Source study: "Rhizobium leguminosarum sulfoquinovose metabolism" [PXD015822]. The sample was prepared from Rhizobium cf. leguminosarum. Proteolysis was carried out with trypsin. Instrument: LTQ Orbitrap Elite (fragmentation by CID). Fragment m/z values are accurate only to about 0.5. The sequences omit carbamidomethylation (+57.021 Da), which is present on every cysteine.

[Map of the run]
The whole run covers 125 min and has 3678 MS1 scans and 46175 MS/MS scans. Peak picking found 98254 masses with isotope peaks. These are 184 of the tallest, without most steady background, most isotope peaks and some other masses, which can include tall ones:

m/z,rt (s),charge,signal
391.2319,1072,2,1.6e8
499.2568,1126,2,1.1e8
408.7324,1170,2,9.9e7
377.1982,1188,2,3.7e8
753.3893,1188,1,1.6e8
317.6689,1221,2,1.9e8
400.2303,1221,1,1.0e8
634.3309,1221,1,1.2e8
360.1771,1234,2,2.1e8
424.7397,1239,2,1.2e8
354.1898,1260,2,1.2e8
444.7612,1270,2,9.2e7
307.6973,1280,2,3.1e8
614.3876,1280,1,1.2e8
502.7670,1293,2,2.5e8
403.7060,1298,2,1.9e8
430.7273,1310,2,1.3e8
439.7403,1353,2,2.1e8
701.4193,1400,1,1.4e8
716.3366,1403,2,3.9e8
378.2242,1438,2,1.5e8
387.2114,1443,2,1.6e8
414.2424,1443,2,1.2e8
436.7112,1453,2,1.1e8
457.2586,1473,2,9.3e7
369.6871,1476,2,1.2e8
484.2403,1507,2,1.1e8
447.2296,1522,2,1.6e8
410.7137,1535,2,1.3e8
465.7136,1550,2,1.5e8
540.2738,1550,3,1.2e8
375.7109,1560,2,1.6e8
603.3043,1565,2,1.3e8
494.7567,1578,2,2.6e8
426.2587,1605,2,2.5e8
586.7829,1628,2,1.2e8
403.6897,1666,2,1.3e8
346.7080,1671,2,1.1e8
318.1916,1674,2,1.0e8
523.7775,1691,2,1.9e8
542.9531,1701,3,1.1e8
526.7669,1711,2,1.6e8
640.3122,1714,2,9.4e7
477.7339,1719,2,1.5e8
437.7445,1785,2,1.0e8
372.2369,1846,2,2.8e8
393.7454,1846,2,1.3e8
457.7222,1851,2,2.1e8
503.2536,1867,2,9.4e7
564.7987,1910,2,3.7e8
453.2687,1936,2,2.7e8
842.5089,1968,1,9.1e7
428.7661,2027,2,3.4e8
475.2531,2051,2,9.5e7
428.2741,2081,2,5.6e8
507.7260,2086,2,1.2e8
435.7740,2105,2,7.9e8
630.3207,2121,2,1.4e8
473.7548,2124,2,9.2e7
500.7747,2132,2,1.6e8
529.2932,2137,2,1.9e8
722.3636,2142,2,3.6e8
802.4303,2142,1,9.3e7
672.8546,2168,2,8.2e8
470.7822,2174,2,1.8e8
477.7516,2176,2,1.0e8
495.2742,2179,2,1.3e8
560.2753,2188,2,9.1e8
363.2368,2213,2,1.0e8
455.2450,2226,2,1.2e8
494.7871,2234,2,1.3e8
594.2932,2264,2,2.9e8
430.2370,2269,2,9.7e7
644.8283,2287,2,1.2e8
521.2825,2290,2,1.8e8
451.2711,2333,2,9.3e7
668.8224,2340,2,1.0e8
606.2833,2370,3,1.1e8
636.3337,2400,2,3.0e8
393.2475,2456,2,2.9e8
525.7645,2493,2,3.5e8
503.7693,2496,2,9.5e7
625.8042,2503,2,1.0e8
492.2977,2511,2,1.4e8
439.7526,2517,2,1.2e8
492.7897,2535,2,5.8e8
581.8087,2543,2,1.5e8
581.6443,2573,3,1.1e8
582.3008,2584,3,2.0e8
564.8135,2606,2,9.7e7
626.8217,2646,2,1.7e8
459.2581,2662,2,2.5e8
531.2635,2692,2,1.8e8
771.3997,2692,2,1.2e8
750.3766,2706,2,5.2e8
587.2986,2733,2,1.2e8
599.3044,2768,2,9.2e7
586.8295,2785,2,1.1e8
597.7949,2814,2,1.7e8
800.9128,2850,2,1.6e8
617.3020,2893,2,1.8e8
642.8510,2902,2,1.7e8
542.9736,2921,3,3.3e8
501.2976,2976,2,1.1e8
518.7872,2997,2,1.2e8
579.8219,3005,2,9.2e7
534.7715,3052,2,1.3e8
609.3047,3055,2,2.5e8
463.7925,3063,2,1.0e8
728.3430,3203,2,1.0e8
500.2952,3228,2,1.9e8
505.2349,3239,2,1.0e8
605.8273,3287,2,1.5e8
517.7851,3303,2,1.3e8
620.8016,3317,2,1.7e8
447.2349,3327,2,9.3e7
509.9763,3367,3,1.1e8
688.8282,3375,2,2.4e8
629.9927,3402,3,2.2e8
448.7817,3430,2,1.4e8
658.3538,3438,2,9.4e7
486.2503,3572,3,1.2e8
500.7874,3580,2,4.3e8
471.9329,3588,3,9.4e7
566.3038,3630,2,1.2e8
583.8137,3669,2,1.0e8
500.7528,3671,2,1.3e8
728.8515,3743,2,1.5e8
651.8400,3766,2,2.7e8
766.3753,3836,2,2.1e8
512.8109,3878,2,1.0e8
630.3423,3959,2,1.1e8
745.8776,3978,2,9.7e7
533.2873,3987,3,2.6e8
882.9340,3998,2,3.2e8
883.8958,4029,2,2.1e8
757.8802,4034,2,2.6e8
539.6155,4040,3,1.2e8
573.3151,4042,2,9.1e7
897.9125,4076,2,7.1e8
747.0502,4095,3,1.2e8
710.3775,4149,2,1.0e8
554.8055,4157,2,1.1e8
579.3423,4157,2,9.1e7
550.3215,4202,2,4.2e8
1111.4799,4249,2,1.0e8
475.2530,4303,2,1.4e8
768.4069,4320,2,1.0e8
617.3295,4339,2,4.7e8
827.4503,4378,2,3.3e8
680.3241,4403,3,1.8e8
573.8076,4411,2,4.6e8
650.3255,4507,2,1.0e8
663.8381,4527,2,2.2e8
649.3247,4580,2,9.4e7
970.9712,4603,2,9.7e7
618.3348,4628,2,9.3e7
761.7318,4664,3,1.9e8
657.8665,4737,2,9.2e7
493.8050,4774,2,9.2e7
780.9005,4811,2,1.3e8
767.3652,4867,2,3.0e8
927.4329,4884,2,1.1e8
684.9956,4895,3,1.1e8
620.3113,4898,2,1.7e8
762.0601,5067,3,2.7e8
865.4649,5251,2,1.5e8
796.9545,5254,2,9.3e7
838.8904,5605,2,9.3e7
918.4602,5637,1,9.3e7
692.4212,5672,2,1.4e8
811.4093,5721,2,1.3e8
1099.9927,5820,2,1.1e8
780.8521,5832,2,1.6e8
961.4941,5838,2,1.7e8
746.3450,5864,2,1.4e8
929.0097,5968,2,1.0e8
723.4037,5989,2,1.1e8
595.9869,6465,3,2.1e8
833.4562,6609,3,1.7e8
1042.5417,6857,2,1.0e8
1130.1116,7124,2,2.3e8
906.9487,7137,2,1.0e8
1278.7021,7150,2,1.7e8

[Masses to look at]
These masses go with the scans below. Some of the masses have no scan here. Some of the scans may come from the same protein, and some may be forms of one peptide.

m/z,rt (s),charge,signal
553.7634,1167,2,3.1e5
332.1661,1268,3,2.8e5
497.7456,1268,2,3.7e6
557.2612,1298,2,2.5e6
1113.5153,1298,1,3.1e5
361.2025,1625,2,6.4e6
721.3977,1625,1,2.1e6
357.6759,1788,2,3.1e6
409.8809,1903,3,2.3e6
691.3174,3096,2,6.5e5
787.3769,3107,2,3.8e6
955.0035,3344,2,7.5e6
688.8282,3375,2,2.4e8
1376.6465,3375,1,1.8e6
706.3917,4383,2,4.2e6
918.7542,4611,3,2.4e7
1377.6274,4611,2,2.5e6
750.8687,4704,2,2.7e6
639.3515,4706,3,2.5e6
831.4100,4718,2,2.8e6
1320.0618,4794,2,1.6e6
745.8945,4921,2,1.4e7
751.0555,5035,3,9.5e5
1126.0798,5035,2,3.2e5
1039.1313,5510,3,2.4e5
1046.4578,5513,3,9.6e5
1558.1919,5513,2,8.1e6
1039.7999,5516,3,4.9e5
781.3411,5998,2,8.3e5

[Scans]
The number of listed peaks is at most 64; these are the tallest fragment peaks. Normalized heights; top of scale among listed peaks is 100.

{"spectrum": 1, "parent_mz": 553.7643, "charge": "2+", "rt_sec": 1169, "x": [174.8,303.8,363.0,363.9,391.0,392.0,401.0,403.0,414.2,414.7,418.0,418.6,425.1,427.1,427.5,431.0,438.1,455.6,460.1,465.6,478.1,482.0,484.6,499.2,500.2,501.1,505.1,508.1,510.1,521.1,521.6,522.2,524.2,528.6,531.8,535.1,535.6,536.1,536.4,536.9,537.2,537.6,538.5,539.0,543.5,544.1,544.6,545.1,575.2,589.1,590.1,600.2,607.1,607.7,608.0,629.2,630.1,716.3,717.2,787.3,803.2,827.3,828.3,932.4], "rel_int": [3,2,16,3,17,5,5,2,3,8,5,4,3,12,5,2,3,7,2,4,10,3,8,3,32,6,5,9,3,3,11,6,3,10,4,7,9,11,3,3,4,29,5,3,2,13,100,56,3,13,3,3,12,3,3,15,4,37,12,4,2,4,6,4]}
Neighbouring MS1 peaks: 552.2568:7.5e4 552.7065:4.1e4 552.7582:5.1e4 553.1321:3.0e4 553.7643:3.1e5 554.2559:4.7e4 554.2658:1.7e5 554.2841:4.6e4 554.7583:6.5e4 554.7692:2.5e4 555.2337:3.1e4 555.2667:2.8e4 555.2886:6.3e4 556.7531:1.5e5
Best match: no reliable match

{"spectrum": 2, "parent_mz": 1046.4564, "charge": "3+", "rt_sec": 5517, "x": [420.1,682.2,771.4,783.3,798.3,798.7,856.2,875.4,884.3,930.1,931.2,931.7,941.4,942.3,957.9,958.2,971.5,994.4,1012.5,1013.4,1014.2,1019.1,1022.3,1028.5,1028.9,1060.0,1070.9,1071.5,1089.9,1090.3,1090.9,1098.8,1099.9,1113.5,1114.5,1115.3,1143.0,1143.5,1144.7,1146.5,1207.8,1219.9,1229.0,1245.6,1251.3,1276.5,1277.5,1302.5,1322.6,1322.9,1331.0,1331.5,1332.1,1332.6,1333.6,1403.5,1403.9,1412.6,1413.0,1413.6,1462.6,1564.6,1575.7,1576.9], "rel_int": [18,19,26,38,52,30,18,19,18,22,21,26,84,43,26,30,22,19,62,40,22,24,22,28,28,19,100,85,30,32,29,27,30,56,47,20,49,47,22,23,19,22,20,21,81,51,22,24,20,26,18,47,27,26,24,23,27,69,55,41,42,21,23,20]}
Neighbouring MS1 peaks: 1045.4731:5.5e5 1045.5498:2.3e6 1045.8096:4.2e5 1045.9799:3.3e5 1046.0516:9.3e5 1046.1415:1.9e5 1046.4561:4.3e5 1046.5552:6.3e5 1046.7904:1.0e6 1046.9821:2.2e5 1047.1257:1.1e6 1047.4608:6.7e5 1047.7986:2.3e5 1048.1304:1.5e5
Best match: TLVYCSEGSPEGFDPSLYTAGTTFDASSR plus a sodium ion in place of a proton (+21.982 Da), site not determined (confidence 90%)
Protein: ABC transporter substrate-binding protein (HLI17_30835, A0A7Y2RB59, Rhizobium laguerreae)
Fragment annotation: 420.1 is y4; 682.2 is y6; 783.3 is y7; 856.2 is y16²⁺; 884.3 is y8; 931.7 is b17²⁺; 941.4 is y9; 942.3 is y9 M+1; 958.2 is y18²⁺; 994.4 is y10-H2O; 1012.5 is y10; 1013.4 is y10 M+1; 1022.3 is y19²⁺; 1070.9 is y20²⁺; 1089.9 is b20-H2O²⁺; 1113.5 is y11; 1143.0 is y22²⁺; 1207.8 is y23²⁺; 1229.0 is b23²⁺; 1251.3 is y24²⁺; 1276.5 is y12; 1277.5 is y12 M+1; 1302.5 is b24²⁺; 1331.5 is y25²⁺; 1403.5 is y26-H2O²⁺; 1412.6 is y26²⁺; 1462.6 is y27²⁺; 1564.6 is b14

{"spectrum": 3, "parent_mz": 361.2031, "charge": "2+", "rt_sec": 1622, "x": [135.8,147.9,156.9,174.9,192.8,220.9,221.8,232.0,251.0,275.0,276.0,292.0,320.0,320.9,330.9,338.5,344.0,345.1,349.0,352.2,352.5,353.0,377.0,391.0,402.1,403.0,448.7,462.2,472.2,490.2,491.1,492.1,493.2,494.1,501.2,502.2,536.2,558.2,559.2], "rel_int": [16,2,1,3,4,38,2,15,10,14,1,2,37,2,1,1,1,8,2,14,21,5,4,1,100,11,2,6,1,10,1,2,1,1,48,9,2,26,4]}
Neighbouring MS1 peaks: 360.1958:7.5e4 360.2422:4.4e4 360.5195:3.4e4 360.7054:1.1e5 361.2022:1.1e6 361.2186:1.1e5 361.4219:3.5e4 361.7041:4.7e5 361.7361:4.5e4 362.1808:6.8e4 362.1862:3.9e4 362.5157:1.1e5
Best match: YGVGIGR (confidence 95%)
Protein: L,D-TPase catalytic domain-containing protein (A4U53_33180, A0A179BCA9, Rhizobium leguminosarum)
Fragment annotation: 174.9 is y1; 220.9 is b2; 232.0 is y2; 251.0 is y5²⁺; 320.0 is b3; 345.1 is y3; 349.0 is a4; 352.2 is p-H2O²⁺; 377.0 is b4; 402.1 is y4; 403.0 is y4 M+1; 462.2 is a5; 490.2 is b5; 491.1 is b5 M+1; 501.2 is y5; 502.2 is y5 M+1; 558.2 is y6; 559.2 is y6 M+1

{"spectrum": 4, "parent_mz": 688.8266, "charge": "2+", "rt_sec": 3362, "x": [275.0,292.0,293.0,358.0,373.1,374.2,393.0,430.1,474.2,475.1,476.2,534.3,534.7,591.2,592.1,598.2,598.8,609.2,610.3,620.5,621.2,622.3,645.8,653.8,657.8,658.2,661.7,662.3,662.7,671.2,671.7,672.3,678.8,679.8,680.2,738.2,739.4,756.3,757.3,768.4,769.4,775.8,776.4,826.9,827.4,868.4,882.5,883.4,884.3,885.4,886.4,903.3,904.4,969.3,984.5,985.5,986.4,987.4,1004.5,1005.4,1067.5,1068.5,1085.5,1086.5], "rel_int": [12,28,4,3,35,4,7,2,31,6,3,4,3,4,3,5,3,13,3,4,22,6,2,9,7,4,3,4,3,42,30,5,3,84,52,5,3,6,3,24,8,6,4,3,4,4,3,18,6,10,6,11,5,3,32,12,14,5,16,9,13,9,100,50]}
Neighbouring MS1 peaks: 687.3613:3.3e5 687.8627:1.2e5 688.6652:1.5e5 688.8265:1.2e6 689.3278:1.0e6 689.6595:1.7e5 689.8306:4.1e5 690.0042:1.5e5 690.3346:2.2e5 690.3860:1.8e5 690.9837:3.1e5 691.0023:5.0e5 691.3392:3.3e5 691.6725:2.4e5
Best match: YQTTDFFTPTR (confidence 99%)
Protein: ABC transporter substrate-binding protein (HLI17_30835, A0A7Y2RB59, Rhizobium laguerreae)
Fragment annotation: 275.0 is b2-NH3; 292.0 is b2; 373.1 is y3; 374.2 is y3 M+1; 393.0 is b3; 474.2 is y4; 475.1 is y4 M+1; 591.2 is b5-H2O; 609.2 is b5; 610.3 is b5 M+1; 621.2 is y5; 622.3 is y5 M+1; 679.8 is p-H2O²⁺; 738.2 is b6-H2O; 756.3 is b6; 757.3 is b6 M+1; 768.4 is y6; 769.4 is y6 M+1; 883.4 is y7; 884.3 is y7 M+1; 885.4 is b7-H2O; 903.3 is b7; 904.4 is b7 M+1; 984.5 is y8; 985.5 is y8 M+1; 986.4 is b8-H2O; 1004.5 is b8; 1005.4 is b8 M+1; 1067.5 is y9-H2O; 1068.5 is y9-H2O M+1; 1085.5 is y9; 1086.5 is y9 M+1

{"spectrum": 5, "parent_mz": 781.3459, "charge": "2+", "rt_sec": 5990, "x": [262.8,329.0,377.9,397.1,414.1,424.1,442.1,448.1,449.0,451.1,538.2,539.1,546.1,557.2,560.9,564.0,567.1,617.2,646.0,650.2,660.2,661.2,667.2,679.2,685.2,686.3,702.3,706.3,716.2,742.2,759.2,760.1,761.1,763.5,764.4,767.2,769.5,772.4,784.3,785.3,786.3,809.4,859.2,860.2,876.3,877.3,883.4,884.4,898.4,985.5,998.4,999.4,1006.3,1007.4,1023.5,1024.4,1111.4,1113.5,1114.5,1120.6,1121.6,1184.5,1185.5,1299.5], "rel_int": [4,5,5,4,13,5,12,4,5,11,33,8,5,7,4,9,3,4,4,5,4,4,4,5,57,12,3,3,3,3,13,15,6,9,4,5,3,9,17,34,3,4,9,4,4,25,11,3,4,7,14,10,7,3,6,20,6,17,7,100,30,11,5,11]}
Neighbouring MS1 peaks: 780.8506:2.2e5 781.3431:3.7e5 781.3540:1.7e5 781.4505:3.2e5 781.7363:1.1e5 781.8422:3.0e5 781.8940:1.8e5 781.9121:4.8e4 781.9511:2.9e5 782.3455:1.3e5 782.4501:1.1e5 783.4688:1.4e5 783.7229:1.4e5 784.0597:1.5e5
Best match: DFN[+0.9840]ADDVVFSFER (confidence 98%)
Protein: ABC transporter substrate-binding protein (HLI17_30835, A0A7Y2RB59, Rhizobium laguerreae)
Fragment annotation: 377.9 is b3; 442.1 is y7²⁺; 449.0 is b4; 451.1 is y3; 538.2 is y4; 539.1 is y4 M+1; 546.1 is b5-H2O; 557.2 is y9²⁺; 564.0 is b5; 650.2 is y11²⁺; 667.2 is y5-H2O; 679.2 is b6; 685.2 is y5; 686.3 is y5 M+1; 760.1 is b7-H2O; 767.2 is y6-NH3; 772.4 is p-H2O²⁺; 784.3 is y6; 859.2 is b8-H2O; 877.3 is b8; 883.4 is y7; 884.4 is y7 M+1; 998.4 is y8; 999.4 is y8 M+1; 1006.3 is b9-H2O; 1024.4 is b9; 1111.4 is b10; 1113.5 is y9; 1114.5 is y9 M+1; 1184.5 is y10; 1185.5 is y10 M+1; 1299.5 is y11

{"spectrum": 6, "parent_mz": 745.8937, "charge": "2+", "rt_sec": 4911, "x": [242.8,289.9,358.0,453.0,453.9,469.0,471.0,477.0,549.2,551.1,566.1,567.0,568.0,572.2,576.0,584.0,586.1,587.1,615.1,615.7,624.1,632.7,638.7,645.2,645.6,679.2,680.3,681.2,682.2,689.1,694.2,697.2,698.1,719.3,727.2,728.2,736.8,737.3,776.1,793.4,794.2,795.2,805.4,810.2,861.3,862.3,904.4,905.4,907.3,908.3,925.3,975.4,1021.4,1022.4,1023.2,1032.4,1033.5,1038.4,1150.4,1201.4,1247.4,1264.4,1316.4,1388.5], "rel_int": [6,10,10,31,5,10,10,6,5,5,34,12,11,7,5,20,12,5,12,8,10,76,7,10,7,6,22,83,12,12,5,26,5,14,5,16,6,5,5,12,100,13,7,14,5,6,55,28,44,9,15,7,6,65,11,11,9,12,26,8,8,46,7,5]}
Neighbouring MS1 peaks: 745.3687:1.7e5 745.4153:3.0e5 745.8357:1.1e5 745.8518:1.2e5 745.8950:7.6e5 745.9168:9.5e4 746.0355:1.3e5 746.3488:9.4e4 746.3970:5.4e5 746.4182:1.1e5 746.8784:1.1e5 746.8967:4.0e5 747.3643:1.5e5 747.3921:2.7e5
Best match: LLNQDIIDLYDR (confidence 99%)
Protein: L,D-TPase catalytic domain-containing protein (A4U53_33180, A0A179BCA9, Rhizobium leguminosarum)
Fragment annotation: 289.9 is y2; 453.0 is y3; 453.9 is y3 M+1; 469.0 is b4; 549.2 is y4-NH3; 566.1 is y4; 584.0 is b5; 632.7 is y10²⁺; 679.2 is b6-H2O; 680.3 is y11-H2O²⁺ or b6-NH3; 681.2 is y5; 682.2 is y5 M+1; 689.1 is y11²⁺; 697.2 is b6; 698.1 is b6 M+1; 736.8 is p-H2O²⁺; 776.1 is y6-H2O; 794.2 is y6; 795.2 is y6 M+1; 810.2 is b7; 907.3 is y7; 925.3 is b8; 1021.4 is b9-NH3; 1022.4 is y8; 1023.2 is y8 M+1; 1038.4 is b9; 1150.4 is y9; 1201.4 is b10; 1247.4 is y10-NH3; 1264.4 is y10; 1316.4 is b11

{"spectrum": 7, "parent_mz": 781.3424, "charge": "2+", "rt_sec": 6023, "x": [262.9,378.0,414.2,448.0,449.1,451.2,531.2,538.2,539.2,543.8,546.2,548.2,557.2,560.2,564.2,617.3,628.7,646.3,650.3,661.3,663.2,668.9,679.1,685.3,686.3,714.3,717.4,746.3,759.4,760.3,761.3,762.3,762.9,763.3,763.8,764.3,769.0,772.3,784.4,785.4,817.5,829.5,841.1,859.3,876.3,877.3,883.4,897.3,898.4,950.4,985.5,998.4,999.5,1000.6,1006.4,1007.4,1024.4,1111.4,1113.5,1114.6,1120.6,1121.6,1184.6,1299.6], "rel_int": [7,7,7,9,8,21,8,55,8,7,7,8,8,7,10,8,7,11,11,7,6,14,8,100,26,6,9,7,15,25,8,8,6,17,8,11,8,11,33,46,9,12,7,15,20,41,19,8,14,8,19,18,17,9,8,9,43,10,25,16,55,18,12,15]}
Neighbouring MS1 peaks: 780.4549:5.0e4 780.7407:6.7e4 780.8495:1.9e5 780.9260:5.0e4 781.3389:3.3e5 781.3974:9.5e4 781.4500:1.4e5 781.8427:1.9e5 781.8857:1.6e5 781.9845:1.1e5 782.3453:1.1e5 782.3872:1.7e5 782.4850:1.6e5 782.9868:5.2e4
The same precursor as scan 5. Recurring here: that scan's y6, y7, y8, y9, y9²⁺, y10, y11 and y11²⁺.
Best match: DFN[+0.9840]ADDVVFSFER (confidence 99%)
Protein: ABC transporter substrate-binding protein (HLI17_30835, A0A7Y2RB59, Rhizobium laguerreae)
Fragment annotation: 262.9 is b2; 378.0 is b3; 449.1 is b4; 451.2 is y3; 538.2 is y4; 539.2 is y4 M+1; 546.2 is b5-H2O; 557.2 is y9²⁺; 564.2 is b5; 650.3 is y11²⁺; 679.1 is b6; 685.3 is y5; 686.3 is y5 M+1; 760.3 is b7-H2O; 761.3 is b7-H2O M+1; 772.3 is p-H2O²⁺; 784.4 is y6; 859.3 is b8-H2O; 877.3 is b8; 883.4 is y7; 998.4 is y8; 1006.4 is b9-H2O; 1007.4 is b9-NH3; 1024.4 is b9; 1111.4 is b10; 1113.5 is y9; 1114.6 is y9 M+1; 1184.6 is y10; 1299.6 is y11

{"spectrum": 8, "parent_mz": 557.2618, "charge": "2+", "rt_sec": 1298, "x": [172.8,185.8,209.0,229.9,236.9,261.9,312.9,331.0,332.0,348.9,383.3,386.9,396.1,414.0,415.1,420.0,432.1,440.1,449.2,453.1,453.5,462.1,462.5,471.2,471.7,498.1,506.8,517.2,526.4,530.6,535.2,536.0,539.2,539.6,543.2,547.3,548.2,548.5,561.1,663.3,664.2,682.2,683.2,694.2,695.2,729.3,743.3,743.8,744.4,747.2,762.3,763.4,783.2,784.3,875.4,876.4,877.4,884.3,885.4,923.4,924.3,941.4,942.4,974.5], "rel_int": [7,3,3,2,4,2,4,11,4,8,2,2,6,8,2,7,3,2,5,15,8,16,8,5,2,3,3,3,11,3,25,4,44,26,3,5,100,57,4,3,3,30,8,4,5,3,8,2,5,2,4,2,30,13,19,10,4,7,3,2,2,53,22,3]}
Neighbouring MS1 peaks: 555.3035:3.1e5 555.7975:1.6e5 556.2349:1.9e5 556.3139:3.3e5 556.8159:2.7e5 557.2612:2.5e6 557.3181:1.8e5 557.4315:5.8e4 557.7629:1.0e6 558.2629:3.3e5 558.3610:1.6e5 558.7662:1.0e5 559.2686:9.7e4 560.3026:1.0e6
Compared with scan 2, the neutral mass is about 2023.84 Da lighter. Recurring here: that scan's y4, y6, y7, y8 and y9.
Best match: TAGTTFDASSR (confidence 99%)
Protein: ABC transporter substrate-binding protein (HLI17_30835, A0A7Y2RB59, Rhizobium laguerreae)
Fragment annotation: 172.8 is b2; 229.9 is b3; 261.9 is y2; 312.9 is b4-H2O; 331.0 is b4; 348.9 is y3; 414.0 is b5-H2O; 415.1 is b5-H2O M+1; 420.0 is y4; 432.1 is b5; 462.1 is y9-H2O²⁺; 517.2 is y5-H2O; 535.2 is y5; 536.0 is y5 M+1; 548.2 is p-H2O²⁺; 561.1 is b6-H2O; 682.2 is y6; 683.2 is y6 M+1; 694.2 is b7; 747.2 is b8-H2O; 783.2 is y7; 784.3 is y7 M+1; 884.3 is y8; 885.4 is y8 M+1; 923.4 is y9-H2O; 924.3 is y9-NH3; 941.4 is y9; 942.4 is y9 M+1

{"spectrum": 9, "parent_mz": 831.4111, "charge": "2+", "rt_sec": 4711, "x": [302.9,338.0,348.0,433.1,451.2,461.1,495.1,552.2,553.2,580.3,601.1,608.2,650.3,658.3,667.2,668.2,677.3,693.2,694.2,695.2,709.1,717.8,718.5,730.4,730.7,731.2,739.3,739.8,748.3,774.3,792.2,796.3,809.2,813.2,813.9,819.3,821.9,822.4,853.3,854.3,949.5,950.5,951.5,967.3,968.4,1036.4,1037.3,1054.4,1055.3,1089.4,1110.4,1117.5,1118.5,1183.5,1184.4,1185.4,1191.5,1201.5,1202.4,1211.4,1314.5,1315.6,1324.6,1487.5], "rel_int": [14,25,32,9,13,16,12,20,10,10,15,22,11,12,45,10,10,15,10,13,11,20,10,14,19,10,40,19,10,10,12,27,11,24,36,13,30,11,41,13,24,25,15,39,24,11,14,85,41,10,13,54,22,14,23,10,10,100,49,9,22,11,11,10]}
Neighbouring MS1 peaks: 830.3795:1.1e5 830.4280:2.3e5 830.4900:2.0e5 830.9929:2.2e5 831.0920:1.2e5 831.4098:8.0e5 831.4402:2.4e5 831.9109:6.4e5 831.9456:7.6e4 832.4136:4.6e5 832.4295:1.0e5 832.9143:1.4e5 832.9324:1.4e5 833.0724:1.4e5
Best match: ALYIFSNGEDTLYR (confidence 99%)
Protein: L,D-TPase catalytic domain-containing protein (A4U53_33180, A0A179BCA9, Rhizobium leguminosarum)
Fragment annotation: 338.0 is y2; 348.0 is b3; 433.1 is a4 or y3-H2O; 451.2 is y3; 461.1 is b4; 552.2 is y4; 580.3 is a5; 601.1 is y10²⁺; 608.2 is b5; 667.2 is y5; 668.2 is y5 M+1; 677.3 is b6-H2O; 695.2 is b6; 739.3 is y12²⁺; 792.2 is b7-NH3; 796.3 is y6; 809.2 is b7; 822.4 is p-H2O²⁺; 853.3 is y7; 854.3 is y7 M+1; 967.3 is y8; 968.4 is y8 M+1; 1036.4 is y9-H2O; 1037.3 is y9-NH3; 1054.4 is y9; 1055.3 is y9 M+1; 1110.4 is b10; 1183.5 is y10-H2O or a11; 1184.4 is y10-NH3; 1185.4 is y10-NH3 M+1; 1201.5 is y10; 1202.4 is y10 M+1; 1211.4 is b11; 1314.5 is y11; 1315.6 is y11 M+1; 1324.6 is b12; 1487.5 is b13

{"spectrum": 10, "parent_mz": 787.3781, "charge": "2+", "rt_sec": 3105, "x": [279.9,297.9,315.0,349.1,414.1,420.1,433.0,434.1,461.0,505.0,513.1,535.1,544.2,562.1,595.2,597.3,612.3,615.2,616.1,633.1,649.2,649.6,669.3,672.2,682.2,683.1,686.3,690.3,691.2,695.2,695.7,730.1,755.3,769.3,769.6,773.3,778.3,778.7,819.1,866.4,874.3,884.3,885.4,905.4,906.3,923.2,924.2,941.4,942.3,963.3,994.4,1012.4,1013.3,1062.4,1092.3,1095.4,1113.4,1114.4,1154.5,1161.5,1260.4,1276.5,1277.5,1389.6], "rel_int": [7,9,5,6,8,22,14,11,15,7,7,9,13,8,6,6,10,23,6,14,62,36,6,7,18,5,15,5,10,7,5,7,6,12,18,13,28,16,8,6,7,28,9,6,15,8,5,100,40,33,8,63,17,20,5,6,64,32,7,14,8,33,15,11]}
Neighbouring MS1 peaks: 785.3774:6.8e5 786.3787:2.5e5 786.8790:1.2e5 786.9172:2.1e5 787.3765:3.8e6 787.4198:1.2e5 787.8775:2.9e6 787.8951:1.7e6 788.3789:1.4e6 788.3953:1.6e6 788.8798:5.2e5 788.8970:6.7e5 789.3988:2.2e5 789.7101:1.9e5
Relative to scan 8, this peptide measures about 460.23 Da heavier. The peaks in common include that scan's y3, y4, y5, y6, y8 and y9. Shifted by that mass: scan 8's b2 to 633.1 (b6 here), b3 to 690.3 (b7 here), b7 to 1154.5 (b11 here).
Best match: PSLYTAGTTFDASSR (confidence 99%)
Protein: ABC transporter substrate-binding protein (HLI17_30835, A0A7Y2RB59, Rhizobium laguerreae)
Fragment annotation: 297.9 is b3; 349.1 is y3; 420.1 is y4; 433.0 is a4; 461.0 is b4; 535.1 is y5; 544.2 is b5-H2O; 562.1 is b5; 615.2 is b6-H2O; 616.1 is b6-H2O M+1; 633.1 is b6; 672.2 is b7-H2O; 682.2 is y6; 683.1 is y6 M+1; 686.3 is y13-H2O²⁺; 690.3 is b7; 695.2 is y13²⁺; 773.3 is b8-H2O; 778.3 is p-H2O²⁺; 866.4 is y8-H2O; 874.3 is b9-H2O; 884.3 is y8; 885.4 is y8 M+1; 923.2 is y9-H2O; 924.2 is y9-H2O M+1; 941.4 is y9; 942.3 is y9 M+1; 994.4 is y10-H2O; 1012.4 is y10; 1013.3 is y10 M+1; 1095.4 is y11-H2O; 1113.4 is y11; 1114.4 is y11 M+1; 1154.5 is b11; 1276.5 is y12; 1277.5 is y12 M+1; 1389.6 is y13

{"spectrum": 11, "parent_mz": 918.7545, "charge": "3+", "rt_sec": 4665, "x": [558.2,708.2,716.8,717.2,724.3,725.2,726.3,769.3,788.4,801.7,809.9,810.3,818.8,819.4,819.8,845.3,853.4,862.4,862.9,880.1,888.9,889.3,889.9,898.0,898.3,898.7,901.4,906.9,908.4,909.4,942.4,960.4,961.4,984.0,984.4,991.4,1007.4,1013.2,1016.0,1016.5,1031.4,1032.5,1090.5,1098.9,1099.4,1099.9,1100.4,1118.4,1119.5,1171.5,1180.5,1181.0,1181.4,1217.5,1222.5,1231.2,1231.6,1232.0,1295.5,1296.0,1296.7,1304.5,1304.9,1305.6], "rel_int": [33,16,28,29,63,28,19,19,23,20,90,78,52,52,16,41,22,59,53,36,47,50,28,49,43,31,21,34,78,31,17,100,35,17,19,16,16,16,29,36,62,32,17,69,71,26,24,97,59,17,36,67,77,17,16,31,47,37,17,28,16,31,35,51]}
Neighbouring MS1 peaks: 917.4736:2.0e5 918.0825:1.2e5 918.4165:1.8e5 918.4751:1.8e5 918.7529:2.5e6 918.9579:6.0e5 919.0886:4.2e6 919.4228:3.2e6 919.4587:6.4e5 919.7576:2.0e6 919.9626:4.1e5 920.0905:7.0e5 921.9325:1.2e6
Best match: HGGTEIEPGLADSWSVSADGTEYTFK (confidence 90%)
Protein: ABC transporter substrate-binding protein (HLI17_30835, A0A7Y2RB59, Rhizobium laguerreae)
Fragment annotation: 558.2 is y4; 716.8 is b14-H2O²⁺; 724.3 is b7; 725.2 is b7 M+1; 769.3 is b15²⁺; 788.4 is y6; 818.8 is b16²⁺; 845.3 is y7; 853.4 is b17-H2O²⁺; 862.4 is b17²⁺; 898.0 is b18²⁺; 942.4 is y8-H2O; 960.4 is y8; 961.4 is y8 M+1; 984.4 is b20²⁺; 991.4 is b10; 1016.0 is y19²⁺; 1031.4 is y9; 1032.5 is y9 M+1; 1099.4 is b22²⁺; 1118.4 is y10; 1119.5 is y10 M+1; 1171.5 is b23-H2O²⁺; 1180.5 is b23²⁺; 1217.5 is y11; 1231.2 is b24²⁺; 1295.5 is b25-H2O²⁺; 1304.5 is y12

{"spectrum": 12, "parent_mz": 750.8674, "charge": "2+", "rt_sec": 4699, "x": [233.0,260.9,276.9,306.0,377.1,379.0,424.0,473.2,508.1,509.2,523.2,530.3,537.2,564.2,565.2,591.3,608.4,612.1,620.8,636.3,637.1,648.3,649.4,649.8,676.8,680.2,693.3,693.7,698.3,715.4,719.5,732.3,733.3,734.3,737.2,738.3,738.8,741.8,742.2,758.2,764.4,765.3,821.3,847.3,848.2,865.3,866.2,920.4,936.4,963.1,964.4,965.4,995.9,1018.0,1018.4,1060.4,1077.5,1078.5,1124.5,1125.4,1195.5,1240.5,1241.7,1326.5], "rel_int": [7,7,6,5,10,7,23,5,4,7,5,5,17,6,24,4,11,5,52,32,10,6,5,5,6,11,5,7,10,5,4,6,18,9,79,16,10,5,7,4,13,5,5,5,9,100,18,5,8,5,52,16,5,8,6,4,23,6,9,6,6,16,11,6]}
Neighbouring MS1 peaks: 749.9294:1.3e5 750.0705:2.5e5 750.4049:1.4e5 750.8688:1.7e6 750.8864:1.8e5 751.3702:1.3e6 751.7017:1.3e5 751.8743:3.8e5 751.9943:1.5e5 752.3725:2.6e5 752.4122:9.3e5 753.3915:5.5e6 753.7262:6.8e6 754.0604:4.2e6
Best match: FLYLVQGDGMAMR (confidence 99%)
Protein: L,D-TPase catalytic domain-containing protein (A4U53_33180, A0A179BCA9, Rhizobium leguminosarum)
Fragment annotation: 306.0 is y2; 377.1 is y3; 424.0 is b3 or y8-H2O²⁺; 508.1 is y4; 509.2 is a4; 537.2 is b4; 565.2 is y5; 608.4 is a5; 620.8 is y11²⁺; 636.3 is b5; 680.2 is y6; 737.2 is y7; 738.3 is y7 M+1; 741.8 is p-H2O²⁺; 764.4 is b6; 765.3 is b6 M+1; 821.3 is b7; 847.3 is y8-H2O; 848.2 is y8-NH3; 865.3 is y8; 866.2 is y8 M+1; 936.4 is b8; 964.4 is y9; 965.4 is y9 M+1; 1060.4 is y10-NH3; 1077.5 is y10; 1078.5 is y10 M+1; 1124.5 is b10; 1125.4 is b10 M+1; 1195.5 is b11; 1240.5 is y11; 1241.7 is y11 M+1; 1326.5 is b12

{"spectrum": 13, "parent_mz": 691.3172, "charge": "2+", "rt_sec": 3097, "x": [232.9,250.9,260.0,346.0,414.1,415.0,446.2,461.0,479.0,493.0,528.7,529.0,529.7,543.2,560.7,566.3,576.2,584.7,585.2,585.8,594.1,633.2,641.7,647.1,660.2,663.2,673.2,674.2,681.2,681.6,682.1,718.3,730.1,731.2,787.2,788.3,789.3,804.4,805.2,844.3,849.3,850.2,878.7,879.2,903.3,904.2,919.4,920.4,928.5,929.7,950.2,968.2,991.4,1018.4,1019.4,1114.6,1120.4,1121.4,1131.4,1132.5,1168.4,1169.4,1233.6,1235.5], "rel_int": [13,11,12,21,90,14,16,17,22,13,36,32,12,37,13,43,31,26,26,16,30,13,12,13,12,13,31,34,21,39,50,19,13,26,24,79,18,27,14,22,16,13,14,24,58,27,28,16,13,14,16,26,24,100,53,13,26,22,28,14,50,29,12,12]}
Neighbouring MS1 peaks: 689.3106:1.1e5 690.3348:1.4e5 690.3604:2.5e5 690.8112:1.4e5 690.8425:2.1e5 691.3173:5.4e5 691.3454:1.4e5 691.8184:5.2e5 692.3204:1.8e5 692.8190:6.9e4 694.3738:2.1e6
Best match: YSIDN[+0.9840]GGMEPGLK (confidence 99%)
Protein: L,D-TPase catalytic domain-containing protein (A4U53_33180, A0A179BCA9, Rhizobium leguminosarum)
Fragment annotation: 232.9 is b2-H2O; 250.9 is b2; 260.0 is y2; 346.0 is b3-H2O; 414.1 is y4; 415.0 is y4 M+1; 461.0 is b4-H2O; 479.0 is b4; 543.2 is y5; 566.3 is y11²⁺; 576.2 is b5-H2O; 594.1 is b5; 633.2 is b6-H2O; 674.2 is y6; 682.1 is p-H2O²⁺; 731.2 is y7; 788.3 is y8; 789.3 is y8 M+1; 903.3 is y9; 904.2 is y9 M+1; 950.2 is b9-H2O; 968.2 is b9; 1018.4 is y10; 1019.4 is y10 M+1; 1131.4 is y11; 1132.5 is y11 M+1; 1235.5 is b12

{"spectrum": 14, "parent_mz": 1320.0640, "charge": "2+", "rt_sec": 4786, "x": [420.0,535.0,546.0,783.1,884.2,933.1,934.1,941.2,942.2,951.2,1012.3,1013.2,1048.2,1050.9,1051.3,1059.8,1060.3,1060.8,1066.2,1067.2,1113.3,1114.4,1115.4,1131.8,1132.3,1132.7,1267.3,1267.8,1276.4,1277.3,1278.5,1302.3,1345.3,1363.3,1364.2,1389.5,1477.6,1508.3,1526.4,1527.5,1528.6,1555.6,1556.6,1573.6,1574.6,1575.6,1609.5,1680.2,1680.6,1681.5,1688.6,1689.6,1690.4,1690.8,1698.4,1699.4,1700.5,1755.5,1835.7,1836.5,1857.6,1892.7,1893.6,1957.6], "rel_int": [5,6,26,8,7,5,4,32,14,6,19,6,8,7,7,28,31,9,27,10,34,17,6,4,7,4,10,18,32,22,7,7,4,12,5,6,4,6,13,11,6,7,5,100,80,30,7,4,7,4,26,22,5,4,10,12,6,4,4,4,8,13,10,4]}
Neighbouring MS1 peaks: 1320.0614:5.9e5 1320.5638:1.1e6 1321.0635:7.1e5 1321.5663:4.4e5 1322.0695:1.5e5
Against scan 10, the neutral mass is about 1065.37 Da heavier. Recurring here: that scan's y4, y5, y8, y9, y10, y11, y12 and y13. Shifted by that mass: that scan's b3 to 1363.3 (b13 here), b4 to 1526.4 (b14 here), b6 to 1698.4 (b16 here), b7 to 1755.5 (b17 here).
Best match: CSEGSPEGFDPSLYTAGTTFDASSR (confidence 99%)
Protein: ABC transporter substrate-binding protein (HLI17_30835, A0A7Y2RB59, Rhizobium laguerreae)
Fragment annotation: 420.0 is y4; 535.0 is y5; 783.1 is y7; 884.2 is y8; 933.1 is b9-H2O; 941.2 is y9; 942.2 is y9 M+1; 951.2 is b9; 1012.3 is y10; 1013.2 is y10 M+1; 1048.2 is b10-H2O; 1050.9 is y20-H2O²⁺; 1060.3 is y20²⁺; 1066.2 is b10; 1067.2 is b10 M+1; 1113.3 is y11; 1114.4 is y11 M+1; 1131.8 is y22²⁺; 1276.4 is y12; 1277.3 is y12 M+1; 1345.3 is b13-H2O; 1363.3 is b13; 1364.2 is b13 M+1; 1389.5 is y13; 1526.4 is b14; 1527.5 is b14 M+1; 1555.6 is y15-H2O; 1573.6 is y15; 1574.6 is y15 M+1; 1609.5 is b15-H2O; 1680.6 is b16-H2O; 1688.6 is y16; 1689.6 is y16 M+1; 1698.4 is b16; 1699.4 is b16 M+1; 1755.5 is b17; 1835.7 is y17; 1892.7 is y18; 1893.6 is y18 M+1; 1957.6 is b19

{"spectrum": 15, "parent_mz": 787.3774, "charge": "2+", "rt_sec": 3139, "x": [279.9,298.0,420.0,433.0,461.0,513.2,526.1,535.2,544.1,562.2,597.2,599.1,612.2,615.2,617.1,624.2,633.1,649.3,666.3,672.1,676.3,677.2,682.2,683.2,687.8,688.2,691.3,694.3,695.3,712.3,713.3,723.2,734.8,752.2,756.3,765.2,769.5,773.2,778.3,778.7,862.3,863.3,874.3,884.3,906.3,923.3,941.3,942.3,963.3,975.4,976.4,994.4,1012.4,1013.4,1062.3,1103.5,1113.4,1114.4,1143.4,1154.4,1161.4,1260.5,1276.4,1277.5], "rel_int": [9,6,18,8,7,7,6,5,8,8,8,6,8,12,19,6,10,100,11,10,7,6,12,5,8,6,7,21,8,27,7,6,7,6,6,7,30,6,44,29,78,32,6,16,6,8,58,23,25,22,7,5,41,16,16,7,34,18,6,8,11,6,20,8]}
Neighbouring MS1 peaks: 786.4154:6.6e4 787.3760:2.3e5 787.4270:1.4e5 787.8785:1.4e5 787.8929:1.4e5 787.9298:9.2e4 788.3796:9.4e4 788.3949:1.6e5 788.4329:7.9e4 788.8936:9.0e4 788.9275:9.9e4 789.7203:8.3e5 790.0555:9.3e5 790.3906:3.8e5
Same precursor as scan 10. Shared peaks include that scan's y4, y5, y6, y8, y9, y10, y11 and y12.
Best match: PSLYTAGTTFDASSR (confidence 99%)
Protein: ABC transporter substrate-binding protein (HLI17_30835, A0A7Y2RB59, Rhizobium laguerreae)
Fragment annotation: 279.9 is b3-H2O; 298.0 is b3; 420.0 is y4; 461.0 is b4; 535.2 is y5; 544.1 is b5-H2O; 562.2 is b5; 615.2 is b6-H2O; 633.1 is b6; 672.1 is b7-H2O; 682.2 is y6; 683.2 is y6 M+1; 765.2 is y7-H2O; 773.2 is b8-H2O; 778.3 is p-H2O²⁺; 874.3 is b9-H2O; 884.3 is y8; 923.3 is y9-H2O; 941.3 is y9; 942.3 is y9 M+1; 994.4 is y10-H2O; 1012.4 is y10; 1013.4 is y10 M+1; 1113.4 is y11; 1114.4 is y11 M+1; 1154.4 is b11; 1276.4 is y12; 1277.5 is y12 M+1

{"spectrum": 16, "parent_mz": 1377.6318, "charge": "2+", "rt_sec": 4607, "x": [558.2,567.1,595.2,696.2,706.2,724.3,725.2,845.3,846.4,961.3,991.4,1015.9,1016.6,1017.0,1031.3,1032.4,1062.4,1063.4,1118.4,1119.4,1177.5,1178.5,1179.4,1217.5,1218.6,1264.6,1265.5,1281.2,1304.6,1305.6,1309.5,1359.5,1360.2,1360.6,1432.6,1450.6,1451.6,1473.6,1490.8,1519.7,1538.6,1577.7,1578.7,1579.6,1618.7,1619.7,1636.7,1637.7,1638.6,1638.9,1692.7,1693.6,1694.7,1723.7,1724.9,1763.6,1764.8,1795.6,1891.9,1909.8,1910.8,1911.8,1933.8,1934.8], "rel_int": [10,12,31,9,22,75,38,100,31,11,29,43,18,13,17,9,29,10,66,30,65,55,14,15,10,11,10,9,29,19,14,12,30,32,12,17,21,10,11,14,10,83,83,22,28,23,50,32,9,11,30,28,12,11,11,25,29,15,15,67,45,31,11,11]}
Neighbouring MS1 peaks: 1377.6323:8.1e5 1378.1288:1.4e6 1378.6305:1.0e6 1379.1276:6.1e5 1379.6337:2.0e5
The same neutral mass as scan 11, at another charge. Recurring here: scan 11's b10, y4, y7, y9, y10, y11, y12 and y19²⁺.
Best match: HGGTEIEPGLADSWSVSADGTEYTFK (confidence 99%)
Protein: ABC transporter substrate-binding protein (HLI17_30835, A0A7Y2RB59, Rhizobium laguerreae)
Fragment annotation: 558.2 is y4; 595.2 is b6; 696.2 is a7; 706.2 is b7-H2O; 724.3 is b7; 725.2 is b7 M+1; 845.3 is y7; 846.4 is y7 M+1; 991.4 is b10; 1015.9 is y19²⁺; 1031.3 is y9; 1032.4 is y9 M+1; 1062.4 is b11; 1063.4 is b11 M+1; 1118.4 is y10; 1119.4 is y10 M+1; 1177.5 is b12; 1178.5 is b12 M+1; 1217.5 is y11; 1218.6 is y11 M+1; 1264.6 is b13; 1265.5 is b13 M+1; 1304.6 is y12; 1305.6 is y12 M+1; 1309.5 is y25²⁺; 1432.6 is b14-H2O; 1450.6 is b14; 1473.6 is y13-NH3; 1490.8 is y13; 1519.7 is b15-H2O; 1577.7 is y14; 1578.7 is y14 M+1; 1618.7 is b16-H2O; 1619.7 is b16-H2O M+1; 1636.7 is b16; 1637.7 is b16 M+1; 1692.7 is y15; 1693.6 is y15 M+1; 1723.7 is b17; 1763.6 is y16; 1764.8 is y16 M+1; 1909.8 is b19; 1910.8 is b19 M+1; 1933.8 is y18; 1934.8 is y18 M+1

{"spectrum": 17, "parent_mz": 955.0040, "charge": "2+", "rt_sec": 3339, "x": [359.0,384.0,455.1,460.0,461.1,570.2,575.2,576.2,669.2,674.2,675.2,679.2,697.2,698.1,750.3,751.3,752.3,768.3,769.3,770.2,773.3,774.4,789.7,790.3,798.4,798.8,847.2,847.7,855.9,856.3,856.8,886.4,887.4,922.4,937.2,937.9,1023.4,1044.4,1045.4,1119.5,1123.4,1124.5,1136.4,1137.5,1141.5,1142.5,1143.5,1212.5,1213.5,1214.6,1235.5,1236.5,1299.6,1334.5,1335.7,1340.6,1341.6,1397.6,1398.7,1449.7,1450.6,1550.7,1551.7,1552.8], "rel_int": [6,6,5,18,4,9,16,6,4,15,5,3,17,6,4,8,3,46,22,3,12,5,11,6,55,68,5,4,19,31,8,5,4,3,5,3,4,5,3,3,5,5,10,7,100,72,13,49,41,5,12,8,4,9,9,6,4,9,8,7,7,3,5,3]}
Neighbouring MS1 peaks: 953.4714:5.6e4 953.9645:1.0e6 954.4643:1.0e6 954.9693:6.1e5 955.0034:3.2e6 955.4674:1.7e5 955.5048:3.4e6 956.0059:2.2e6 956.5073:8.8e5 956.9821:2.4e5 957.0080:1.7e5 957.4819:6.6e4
Best match: VVDPTGQAPGTIVVDTPSR (confidence 99%)
Protein: L,D-TPase catalytic domain-containing protein (A4U53_33180, A0A179BCA9, Rhizobium leguminosarum)
Fragment annotation: 359.0 is y3; 460.0 is y4; 461.1 is y4 M+1; 575.2 is y5; 576.2 is y5 M+1; 669.2 is a7; 674.2 is y6; 675.2 is y6 M+1; 679.2 is b7-H2O; 697.2 is b7; 698.1 is b7 M+1; 750.3 is b8-H2O; 751.3 is b8-NH3; 752.3 is b8-NH3 M+1; 768.3 is b8; 769.3 is b8 M+1; 773.3 is y7; 774.4 is y7 M+1; 798.8 is y16²⁺; 847.2 is b9-H2O; 856.3 is y17²⁺; 886.4 is y8; 922.4 is b10; 1023.4 is b11; 1044.4 is y10; 1045.4 is y10 M+1; 1119.5 is b12-NH3; 1123.4 is y11-H2O; 1136.4 is b12; 1137.5 is b12 M+1; 1141.5 is y11; 1142.5 is y11 M+1; 1212.5 is y12; 1213.5 is y12 M+1; 1235.5 is b13; 1236.5 is b13 M+1; 1334.5 is b14; 1335.7 is b14 M+1; 1340.6 is y13; 1341.6 is y13 M+1; 1397.6 is y14; 1398.7 is y14 M+1; 1449.7 is b15; 1450.6 is b15 M+1; 1550.7 is b16

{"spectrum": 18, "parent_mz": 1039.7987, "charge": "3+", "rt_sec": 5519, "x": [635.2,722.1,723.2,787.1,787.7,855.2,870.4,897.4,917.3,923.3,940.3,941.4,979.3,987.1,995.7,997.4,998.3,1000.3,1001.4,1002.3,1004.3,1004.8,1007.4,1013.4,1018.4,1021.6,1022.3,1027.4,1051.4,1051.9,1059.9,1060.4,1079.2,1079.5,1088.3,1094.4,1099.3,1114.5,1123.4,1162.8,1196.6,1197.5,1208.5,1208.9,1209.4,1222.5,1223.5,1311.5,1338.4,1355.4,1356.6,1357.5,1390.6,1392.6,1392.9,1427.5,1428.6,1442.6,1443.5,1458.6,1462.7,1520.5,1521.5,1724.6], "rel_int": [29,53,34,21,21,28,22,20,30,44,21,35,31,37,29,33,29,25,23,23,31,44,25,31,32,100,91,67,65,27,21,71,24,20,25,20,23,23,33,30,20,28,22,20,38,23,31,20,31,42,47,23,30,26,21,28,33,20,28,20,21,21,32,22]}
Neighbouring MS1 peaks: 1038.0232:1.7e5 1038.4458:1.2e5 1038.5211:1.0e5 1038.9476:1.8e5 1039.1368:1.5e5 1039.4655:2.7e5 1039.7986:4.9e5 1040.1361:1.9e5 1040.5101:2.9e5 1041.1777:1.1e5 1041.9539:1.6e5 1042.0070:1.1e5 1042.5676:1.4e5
Best match: TLVYCSEGSPEGFDPSLYTAGTTFDASSR picked at isotope +2 (confidence 45%); else other (confidence 55%)
Protein: ABC transporter substrate-binding protein (HLI17_30835, A0A7Y2RB59, Rhizobium laguerreae), if the peptide is right
Fragment annotation: 787.7 is y15²⁺; 941.4 is y9; 997.4 is b9; 1002.3 is b18²⁺ or y19-H2O²⁺; 1060.4 is y20²⁺; 1079.2 is b20-H2O²⁺; 1088.3 is b20²⁺; 1094.4 is b10; 1196.6 is y23²⁺; 1223.5 is b11; 1392.6 is y26-H2O²⁺; 1427.5 is b13 or b27²⁺

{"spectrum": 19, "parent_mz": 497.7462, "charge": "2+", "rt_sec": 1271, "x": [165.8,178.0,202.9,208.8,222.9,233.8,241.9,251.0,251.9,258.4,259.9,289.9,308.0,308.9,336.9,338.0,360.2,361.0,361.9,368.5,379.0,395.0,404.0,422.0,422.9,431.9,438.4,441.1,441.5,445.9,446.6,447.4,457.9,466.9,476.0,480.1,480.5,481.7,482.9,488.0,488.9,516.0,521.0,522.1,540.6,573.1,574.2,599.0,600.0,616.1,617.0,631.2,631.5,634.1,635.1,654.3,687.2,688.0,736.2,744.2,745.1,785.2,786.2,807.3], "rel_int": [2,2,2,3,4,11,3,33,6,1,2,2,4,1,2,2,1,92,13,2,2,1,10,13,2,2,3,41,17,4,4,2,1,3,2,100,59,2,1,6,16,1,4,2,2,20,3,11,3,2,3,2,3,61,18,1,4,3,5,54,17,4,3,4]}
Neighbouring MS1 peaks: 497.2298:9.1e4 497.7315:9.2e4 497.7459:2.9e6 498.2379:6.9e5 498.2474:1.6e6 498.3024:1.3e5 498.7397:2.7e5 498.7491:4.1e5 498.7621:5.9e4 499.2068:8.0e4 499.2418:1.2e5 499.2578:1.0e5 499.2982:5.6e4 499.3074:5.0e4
Best match: LHGNPDWR (confidence 99%)
Protein: L,D-TPase catalytic domain-containing protein (A4U53_33180, A0A179BCA9, Rhizobium leguminosarum)
Fragment annotation: 251.0 is b2; 308.0 is b3; 361.0 is y2; 361.9 is y2 M+1; 404.0 is b4-H2O; 422.0 is b4; 422.9 is b4 M+1; 441.1 is y7²⁺; 488.9 is p-H2O²⁺; 573.1 is y4; 574.2 is y4 M+1; 617.0 is b6-NH3; 634.1 is b6; 635.1 is b6 M+1; 687.2 is y5; 744.2 is y6; 745.1 is y6 M+1

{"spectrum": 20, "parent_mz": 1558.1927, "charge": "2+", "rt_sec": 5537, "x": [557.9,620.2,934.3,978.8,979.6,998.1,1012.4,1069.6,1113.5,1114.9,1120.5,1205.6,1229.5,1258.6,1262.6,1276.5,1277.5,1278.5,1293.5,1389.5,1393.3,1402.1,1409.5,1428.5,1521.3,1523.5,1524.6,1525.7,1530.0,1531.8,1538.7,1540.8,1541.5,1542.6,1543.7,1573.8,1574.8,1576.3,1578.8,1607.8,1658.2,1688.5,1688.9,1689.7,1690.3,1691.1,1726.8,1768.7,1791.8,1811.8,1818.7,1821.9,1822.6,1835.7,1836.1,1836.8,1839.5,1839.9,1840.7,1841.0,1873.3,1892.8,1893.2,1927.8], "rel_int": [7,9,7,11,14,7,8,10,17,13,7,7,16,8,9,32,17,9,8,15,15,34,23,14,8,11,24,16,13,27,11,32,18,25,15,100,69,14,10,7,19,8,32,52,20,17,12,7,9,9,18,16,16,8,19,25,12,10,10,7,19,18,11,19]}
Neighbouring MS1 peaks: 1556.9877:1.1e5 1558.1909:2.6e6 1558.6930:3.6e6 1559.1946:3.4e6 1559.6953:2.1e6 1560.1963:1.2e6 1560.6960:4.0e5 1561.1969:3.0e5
Compared with scan 2, this peptide measures about 21.98 Da lighter. The peaks in common include scan 2's y10, y11 and y12. Shifted by that mass: that scan's b14 to 1542.6.
Best match: TLVYCSEGSPEGFDPSLYTAGTTFDASSR (confidence 90%)
Protein: ABC transporter substrate-binding protein (HLI17_30835, A0A7Y2RB59, Rhizobium laguerreae)
Fragment annotation: 620.2 is b5-NH3; 1012.4 is y10; 1113.5 is y11; 1205.6 is b11-H2O; 1258.6 is y12-H2O; 1262.6 is b12-H2O; 1276.5 is y12; 1277.5 is y12 M+1; 1389.5 is y13; 1409.5 is b13-H2O; 1524.6 is b14-H2O; 1525.7 is b14-H2O M+1; 1542.6 is b14; 1543.7 is b14 M+1; 1573.8 is y15; 1574.8 is y15 M+1; 1688.9 is y16; 1726.8 is b16; 1811.8 is a17; 1835.7 is y17; 1839.9 is b17; 1840.7 is b17 M+1; 1892.8 is y18

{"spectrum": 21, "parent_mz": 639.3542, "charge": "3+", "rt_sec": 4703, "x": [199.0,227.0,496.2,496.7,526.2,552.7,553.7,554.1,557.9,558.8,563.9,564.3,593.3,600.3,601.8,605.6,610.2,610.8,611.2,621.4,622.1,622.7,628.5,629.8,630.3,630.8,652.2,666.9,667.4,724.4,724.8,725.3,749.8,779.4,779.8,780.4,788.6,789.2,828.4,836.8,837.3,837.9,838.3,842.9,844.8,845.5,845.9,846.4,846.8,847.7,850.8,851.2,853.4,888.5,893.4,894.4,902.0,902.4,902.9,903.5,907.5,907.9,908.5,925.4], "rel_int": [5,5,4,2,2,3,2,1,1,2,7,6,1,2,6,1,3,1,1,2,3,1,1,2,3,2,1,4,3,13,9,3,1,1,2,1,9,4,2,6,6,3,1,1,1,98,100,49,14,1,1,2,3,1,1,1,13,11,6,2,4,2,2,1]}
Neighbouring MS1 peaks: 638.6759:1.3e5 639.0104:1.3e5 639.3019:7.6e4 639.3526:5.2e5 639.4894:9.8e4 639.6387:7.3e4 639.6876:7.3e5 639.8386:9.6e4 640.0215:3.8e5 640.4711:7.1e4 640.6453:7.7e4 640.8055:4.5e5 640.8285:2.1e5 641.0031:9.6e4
Best match: LLNQDIIDLYDRVPTK (confidence 99%)
Protein: L,D-TPase catalytic domain-containing protein (A4U53_33180, A0A179BCA9, Rhizobium leguminosarum)
Fragment annotation: 227.0 is b2; 496.2 is y8²⁺; 666.9 is y11²⁺; 724.4 is y12²⁺; 788.6 is y13²⁺; 845.9 is y14²⁺; 902.0 is y15²⁺; 907.5 is b8-H2O

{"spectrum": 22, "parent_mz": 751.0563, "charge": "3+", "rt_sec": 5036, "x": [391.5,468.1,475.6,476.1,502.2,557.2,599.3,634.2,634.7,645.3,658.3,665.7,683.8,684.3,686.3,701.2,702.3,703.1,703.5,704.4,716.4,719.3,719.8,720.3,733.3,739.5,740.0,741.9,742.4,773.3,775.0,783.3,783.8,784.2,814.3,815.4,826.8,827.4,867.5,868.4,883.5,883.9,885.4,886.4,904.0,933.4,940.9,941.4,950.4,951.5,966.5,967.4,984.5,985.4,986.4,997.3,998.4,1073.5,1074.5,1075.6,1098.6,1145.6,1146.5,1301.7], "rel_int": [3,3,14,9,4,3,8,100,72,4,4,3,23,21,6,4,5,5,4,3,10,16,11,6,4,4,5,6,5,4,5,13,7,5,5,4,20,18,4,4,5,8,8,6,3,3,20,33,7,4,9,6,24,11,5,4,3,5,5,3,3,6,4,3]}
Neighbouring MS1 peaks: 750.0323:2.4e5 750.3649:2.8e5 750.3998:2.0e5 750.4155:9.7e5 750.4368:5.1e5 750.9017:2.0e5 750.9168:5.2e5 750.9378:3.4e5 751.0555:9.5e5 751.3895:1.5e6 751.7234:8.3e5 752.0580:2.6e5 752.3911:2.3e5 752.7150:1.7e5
Best match: EEILIAVSELVAEDFAMIMK (confidence 90%)
Protein: Uncharacterized protein (A4U53_31600, A0A179BEL1, Rhizobium leguminosarum)
Fragment annotation: 634.2 is y11²⁺ or b12²⁺; 742.4 is y13²⁺; 783.3 is y14-H2O²⁺ or y14-NH3²⁺; 827.4 is y15²⁺; 883.9 is y16²⁺; 940.9 is y17²⁺; 966.5 is b9-H2O or y8-H2O; 984.5 is y8 or b9

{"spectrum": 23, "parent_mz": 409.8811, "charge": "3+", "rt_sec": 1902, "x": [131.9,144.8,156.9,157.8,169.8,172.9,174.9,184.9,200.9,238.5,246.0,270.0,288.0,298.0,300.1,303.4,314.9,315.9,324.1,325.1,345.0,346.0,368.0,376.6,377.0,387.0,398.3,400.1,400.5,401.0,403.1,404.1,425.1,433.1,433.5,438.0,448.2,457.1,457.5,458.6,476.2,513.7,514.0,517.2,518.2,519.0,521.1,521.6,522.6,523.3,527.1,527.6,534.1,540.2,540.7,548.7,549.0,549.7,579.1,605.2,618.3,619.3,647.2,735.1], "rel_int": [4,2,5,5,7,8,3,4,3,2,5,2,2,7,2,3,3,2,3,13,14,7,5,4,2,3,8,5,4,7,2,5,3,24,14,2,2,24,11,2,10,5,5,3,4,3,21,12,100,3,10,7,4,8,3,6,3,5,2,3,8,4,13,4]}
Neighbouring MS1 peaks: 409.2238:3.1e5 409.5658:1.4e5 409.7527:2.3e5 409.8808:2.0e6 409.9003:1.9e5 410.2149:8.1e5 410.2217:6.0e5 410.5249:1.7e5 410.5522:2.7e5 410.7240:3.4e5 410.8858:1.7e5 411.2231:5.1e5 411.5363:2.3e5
Best match: WKPPNEMVAR (confidence 99%)
Protein: L,D-TPase catalytic domain-containing protein (A4U53_33180, A0A179BCA9, Rhizobium leguminosarum)
Fragment annotation: 345.0 is y3; 457.1 is y8²⁺; 476.2 is y4; 521.1 is y9²⁺; 527.1 is b9²⁺

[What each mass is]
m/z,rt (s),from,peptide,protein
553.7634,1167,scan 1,unassigned,-
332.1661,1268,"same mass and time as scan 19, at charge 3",LHGNPDWR,"L,D-TPase catalytic domain-containing protein (A0A179BCA9)"
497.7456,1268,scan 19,LHGNPDWR,"L,D-TPase catalytic domain-containing protein (A0A179BCA9)"
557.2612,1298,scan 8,TAGTTFDASSR,ABC transporter substrate-binding protein (A0A7Y2RB59)
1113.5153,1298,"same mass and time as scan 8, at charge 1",TAGTTFDASSR,ABC transporter substrate-binding protein (A0A7Y2RB59)
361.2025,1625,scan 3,YGVGIGR,"L,D-TPase catalytic domain-containing protein (A0A179BCA9)"
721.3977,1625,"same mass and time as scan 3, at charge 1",YGVGIGR,"L,D-TPase catalytic domain-containing protein (A0A179BCA9)"
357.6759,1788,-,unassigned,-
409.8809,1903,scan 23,WKPPNEMVAR,"L,D-TPase catalytic domain-containing protein (A0A179BCA9)"
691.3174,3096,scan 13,YSIDN[+0.9840]GGMEPGLK,"L,D-TPase catalytic domain-containing protein (A0A179BCA9)"
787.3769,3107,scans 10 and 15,PSLYTAGTTFDASSR,ABC transporter substrate-binding protein (A0A7Y2RB59)
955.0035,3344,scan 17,VVDPTGQAPGTIVVDTPSR,"L,D-TPase catalytic domain-containing protein (A0A179BCA9)"
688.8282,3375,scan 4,YQTTDFFTPTR,ABC transporter substrate-binding protein (A0A7Y2RB59)
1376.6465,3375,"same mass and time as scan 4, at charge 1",YQTTDFFTPTR,ABC transporter substrate-binding protein (A0A7Y2RB59)
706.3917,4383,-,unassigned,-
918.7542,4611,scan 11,HGGTEIEPGLADSWSVSADGTEYTFK,ABC transporter substrate-binding protein (A0A7Y2RB59)
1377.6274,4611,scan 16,HGGTEIEPGLADSWSVSADGTEYTFK,ABC transporter substrate-binding protein (A0A7Y2RB59)
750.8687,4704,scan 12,FLYLVQGDGMAMR,"L,D-TPase catalytic domain-containing protein (A0A179BCA9)"
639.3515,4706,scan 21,LLNQDIIDLYDRVPTK,"L,D-TPase catalytic domain-containing protein (A0A179BCA9)"
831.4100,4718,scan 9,ALYIFSNGEDTLYR,"L,D-TPase catalytic domain-containing protein (A0A179BCA9)"
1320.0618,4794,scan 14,CSEGSPEGFDPSLYTAGTTFDASSR,ABC transporter substrate-binding protein (A0A7Y2RB59)
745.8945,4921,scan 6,LLNQDIIDLYDR,"L,D-TPase catalytic domain-containing protein (A0A179BCA9)"
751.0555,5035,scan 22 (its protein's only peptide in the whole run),EEILIAVSELVAEDFAMIMK,Uncharacterized protein (A0A179BEL1) (rests on one peptide)
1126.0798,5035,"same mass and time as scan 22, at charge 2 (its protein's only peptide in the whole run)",EEILIAVSELVAEDFAMIMK,Uncharacterized protein (A0A179BEL1) (rests on one peptide)
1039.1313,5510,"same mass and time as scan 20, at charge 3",TLVYCSEGSPEGFDPSLYTAGTTFDASSR,ABC transporter substrate-binding protein (A0A7Y2RB59)
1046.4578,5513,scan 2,TLVYCSEGSPEGFDPSLYTAGTTFDASSR + a sodium ion in place of a proton (+21.982 Da) (site open),ABC transporter substrate-binding protein (A0A7Y2RB59)
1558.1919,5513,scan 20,TLVYCSEGSPEGFDPSLYTAGTTFDASSR,ABC transporter substrate-binding protein (A0A7Y2RB59)
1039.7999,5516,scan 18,TLVYCSEGSPEGFDPSLYTAGTTFDASSR picked at isotope +2 (only a guess),"ABC transporter substrate-binding protein (A0A7Y2RB59), if the peptide is right"
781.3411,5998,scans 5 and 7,DFN[+0.9840]ADDVVFSFER,ABC transporter substrate-binding protein (A0A7Y2RB59)

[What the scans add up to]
- Scans 2, 4, 5, 7, 8, 10, 11, 14, 15, 16 and 20: 7 peptides of ABC transporter substrate-binding protein (HLI17_30835, A0A7Y2RB59, Rhizobium laguerreae). These scans cover residues 25-53, 64-89 and 96-119 of its 531 residues. Scan 18 may belong here too.
- Scans 3, 6, 9, 12, 13, 17, 19, 21 and 23: 9 peptides of L,D-TPase catalytic domain-containing protein (A4U53_33180, A0A179BCA9, Rhizobium leguminosarum). These scans cover residues 95-133, 153-162, 169-181, 188-209 and 222-237 of its 244 residues.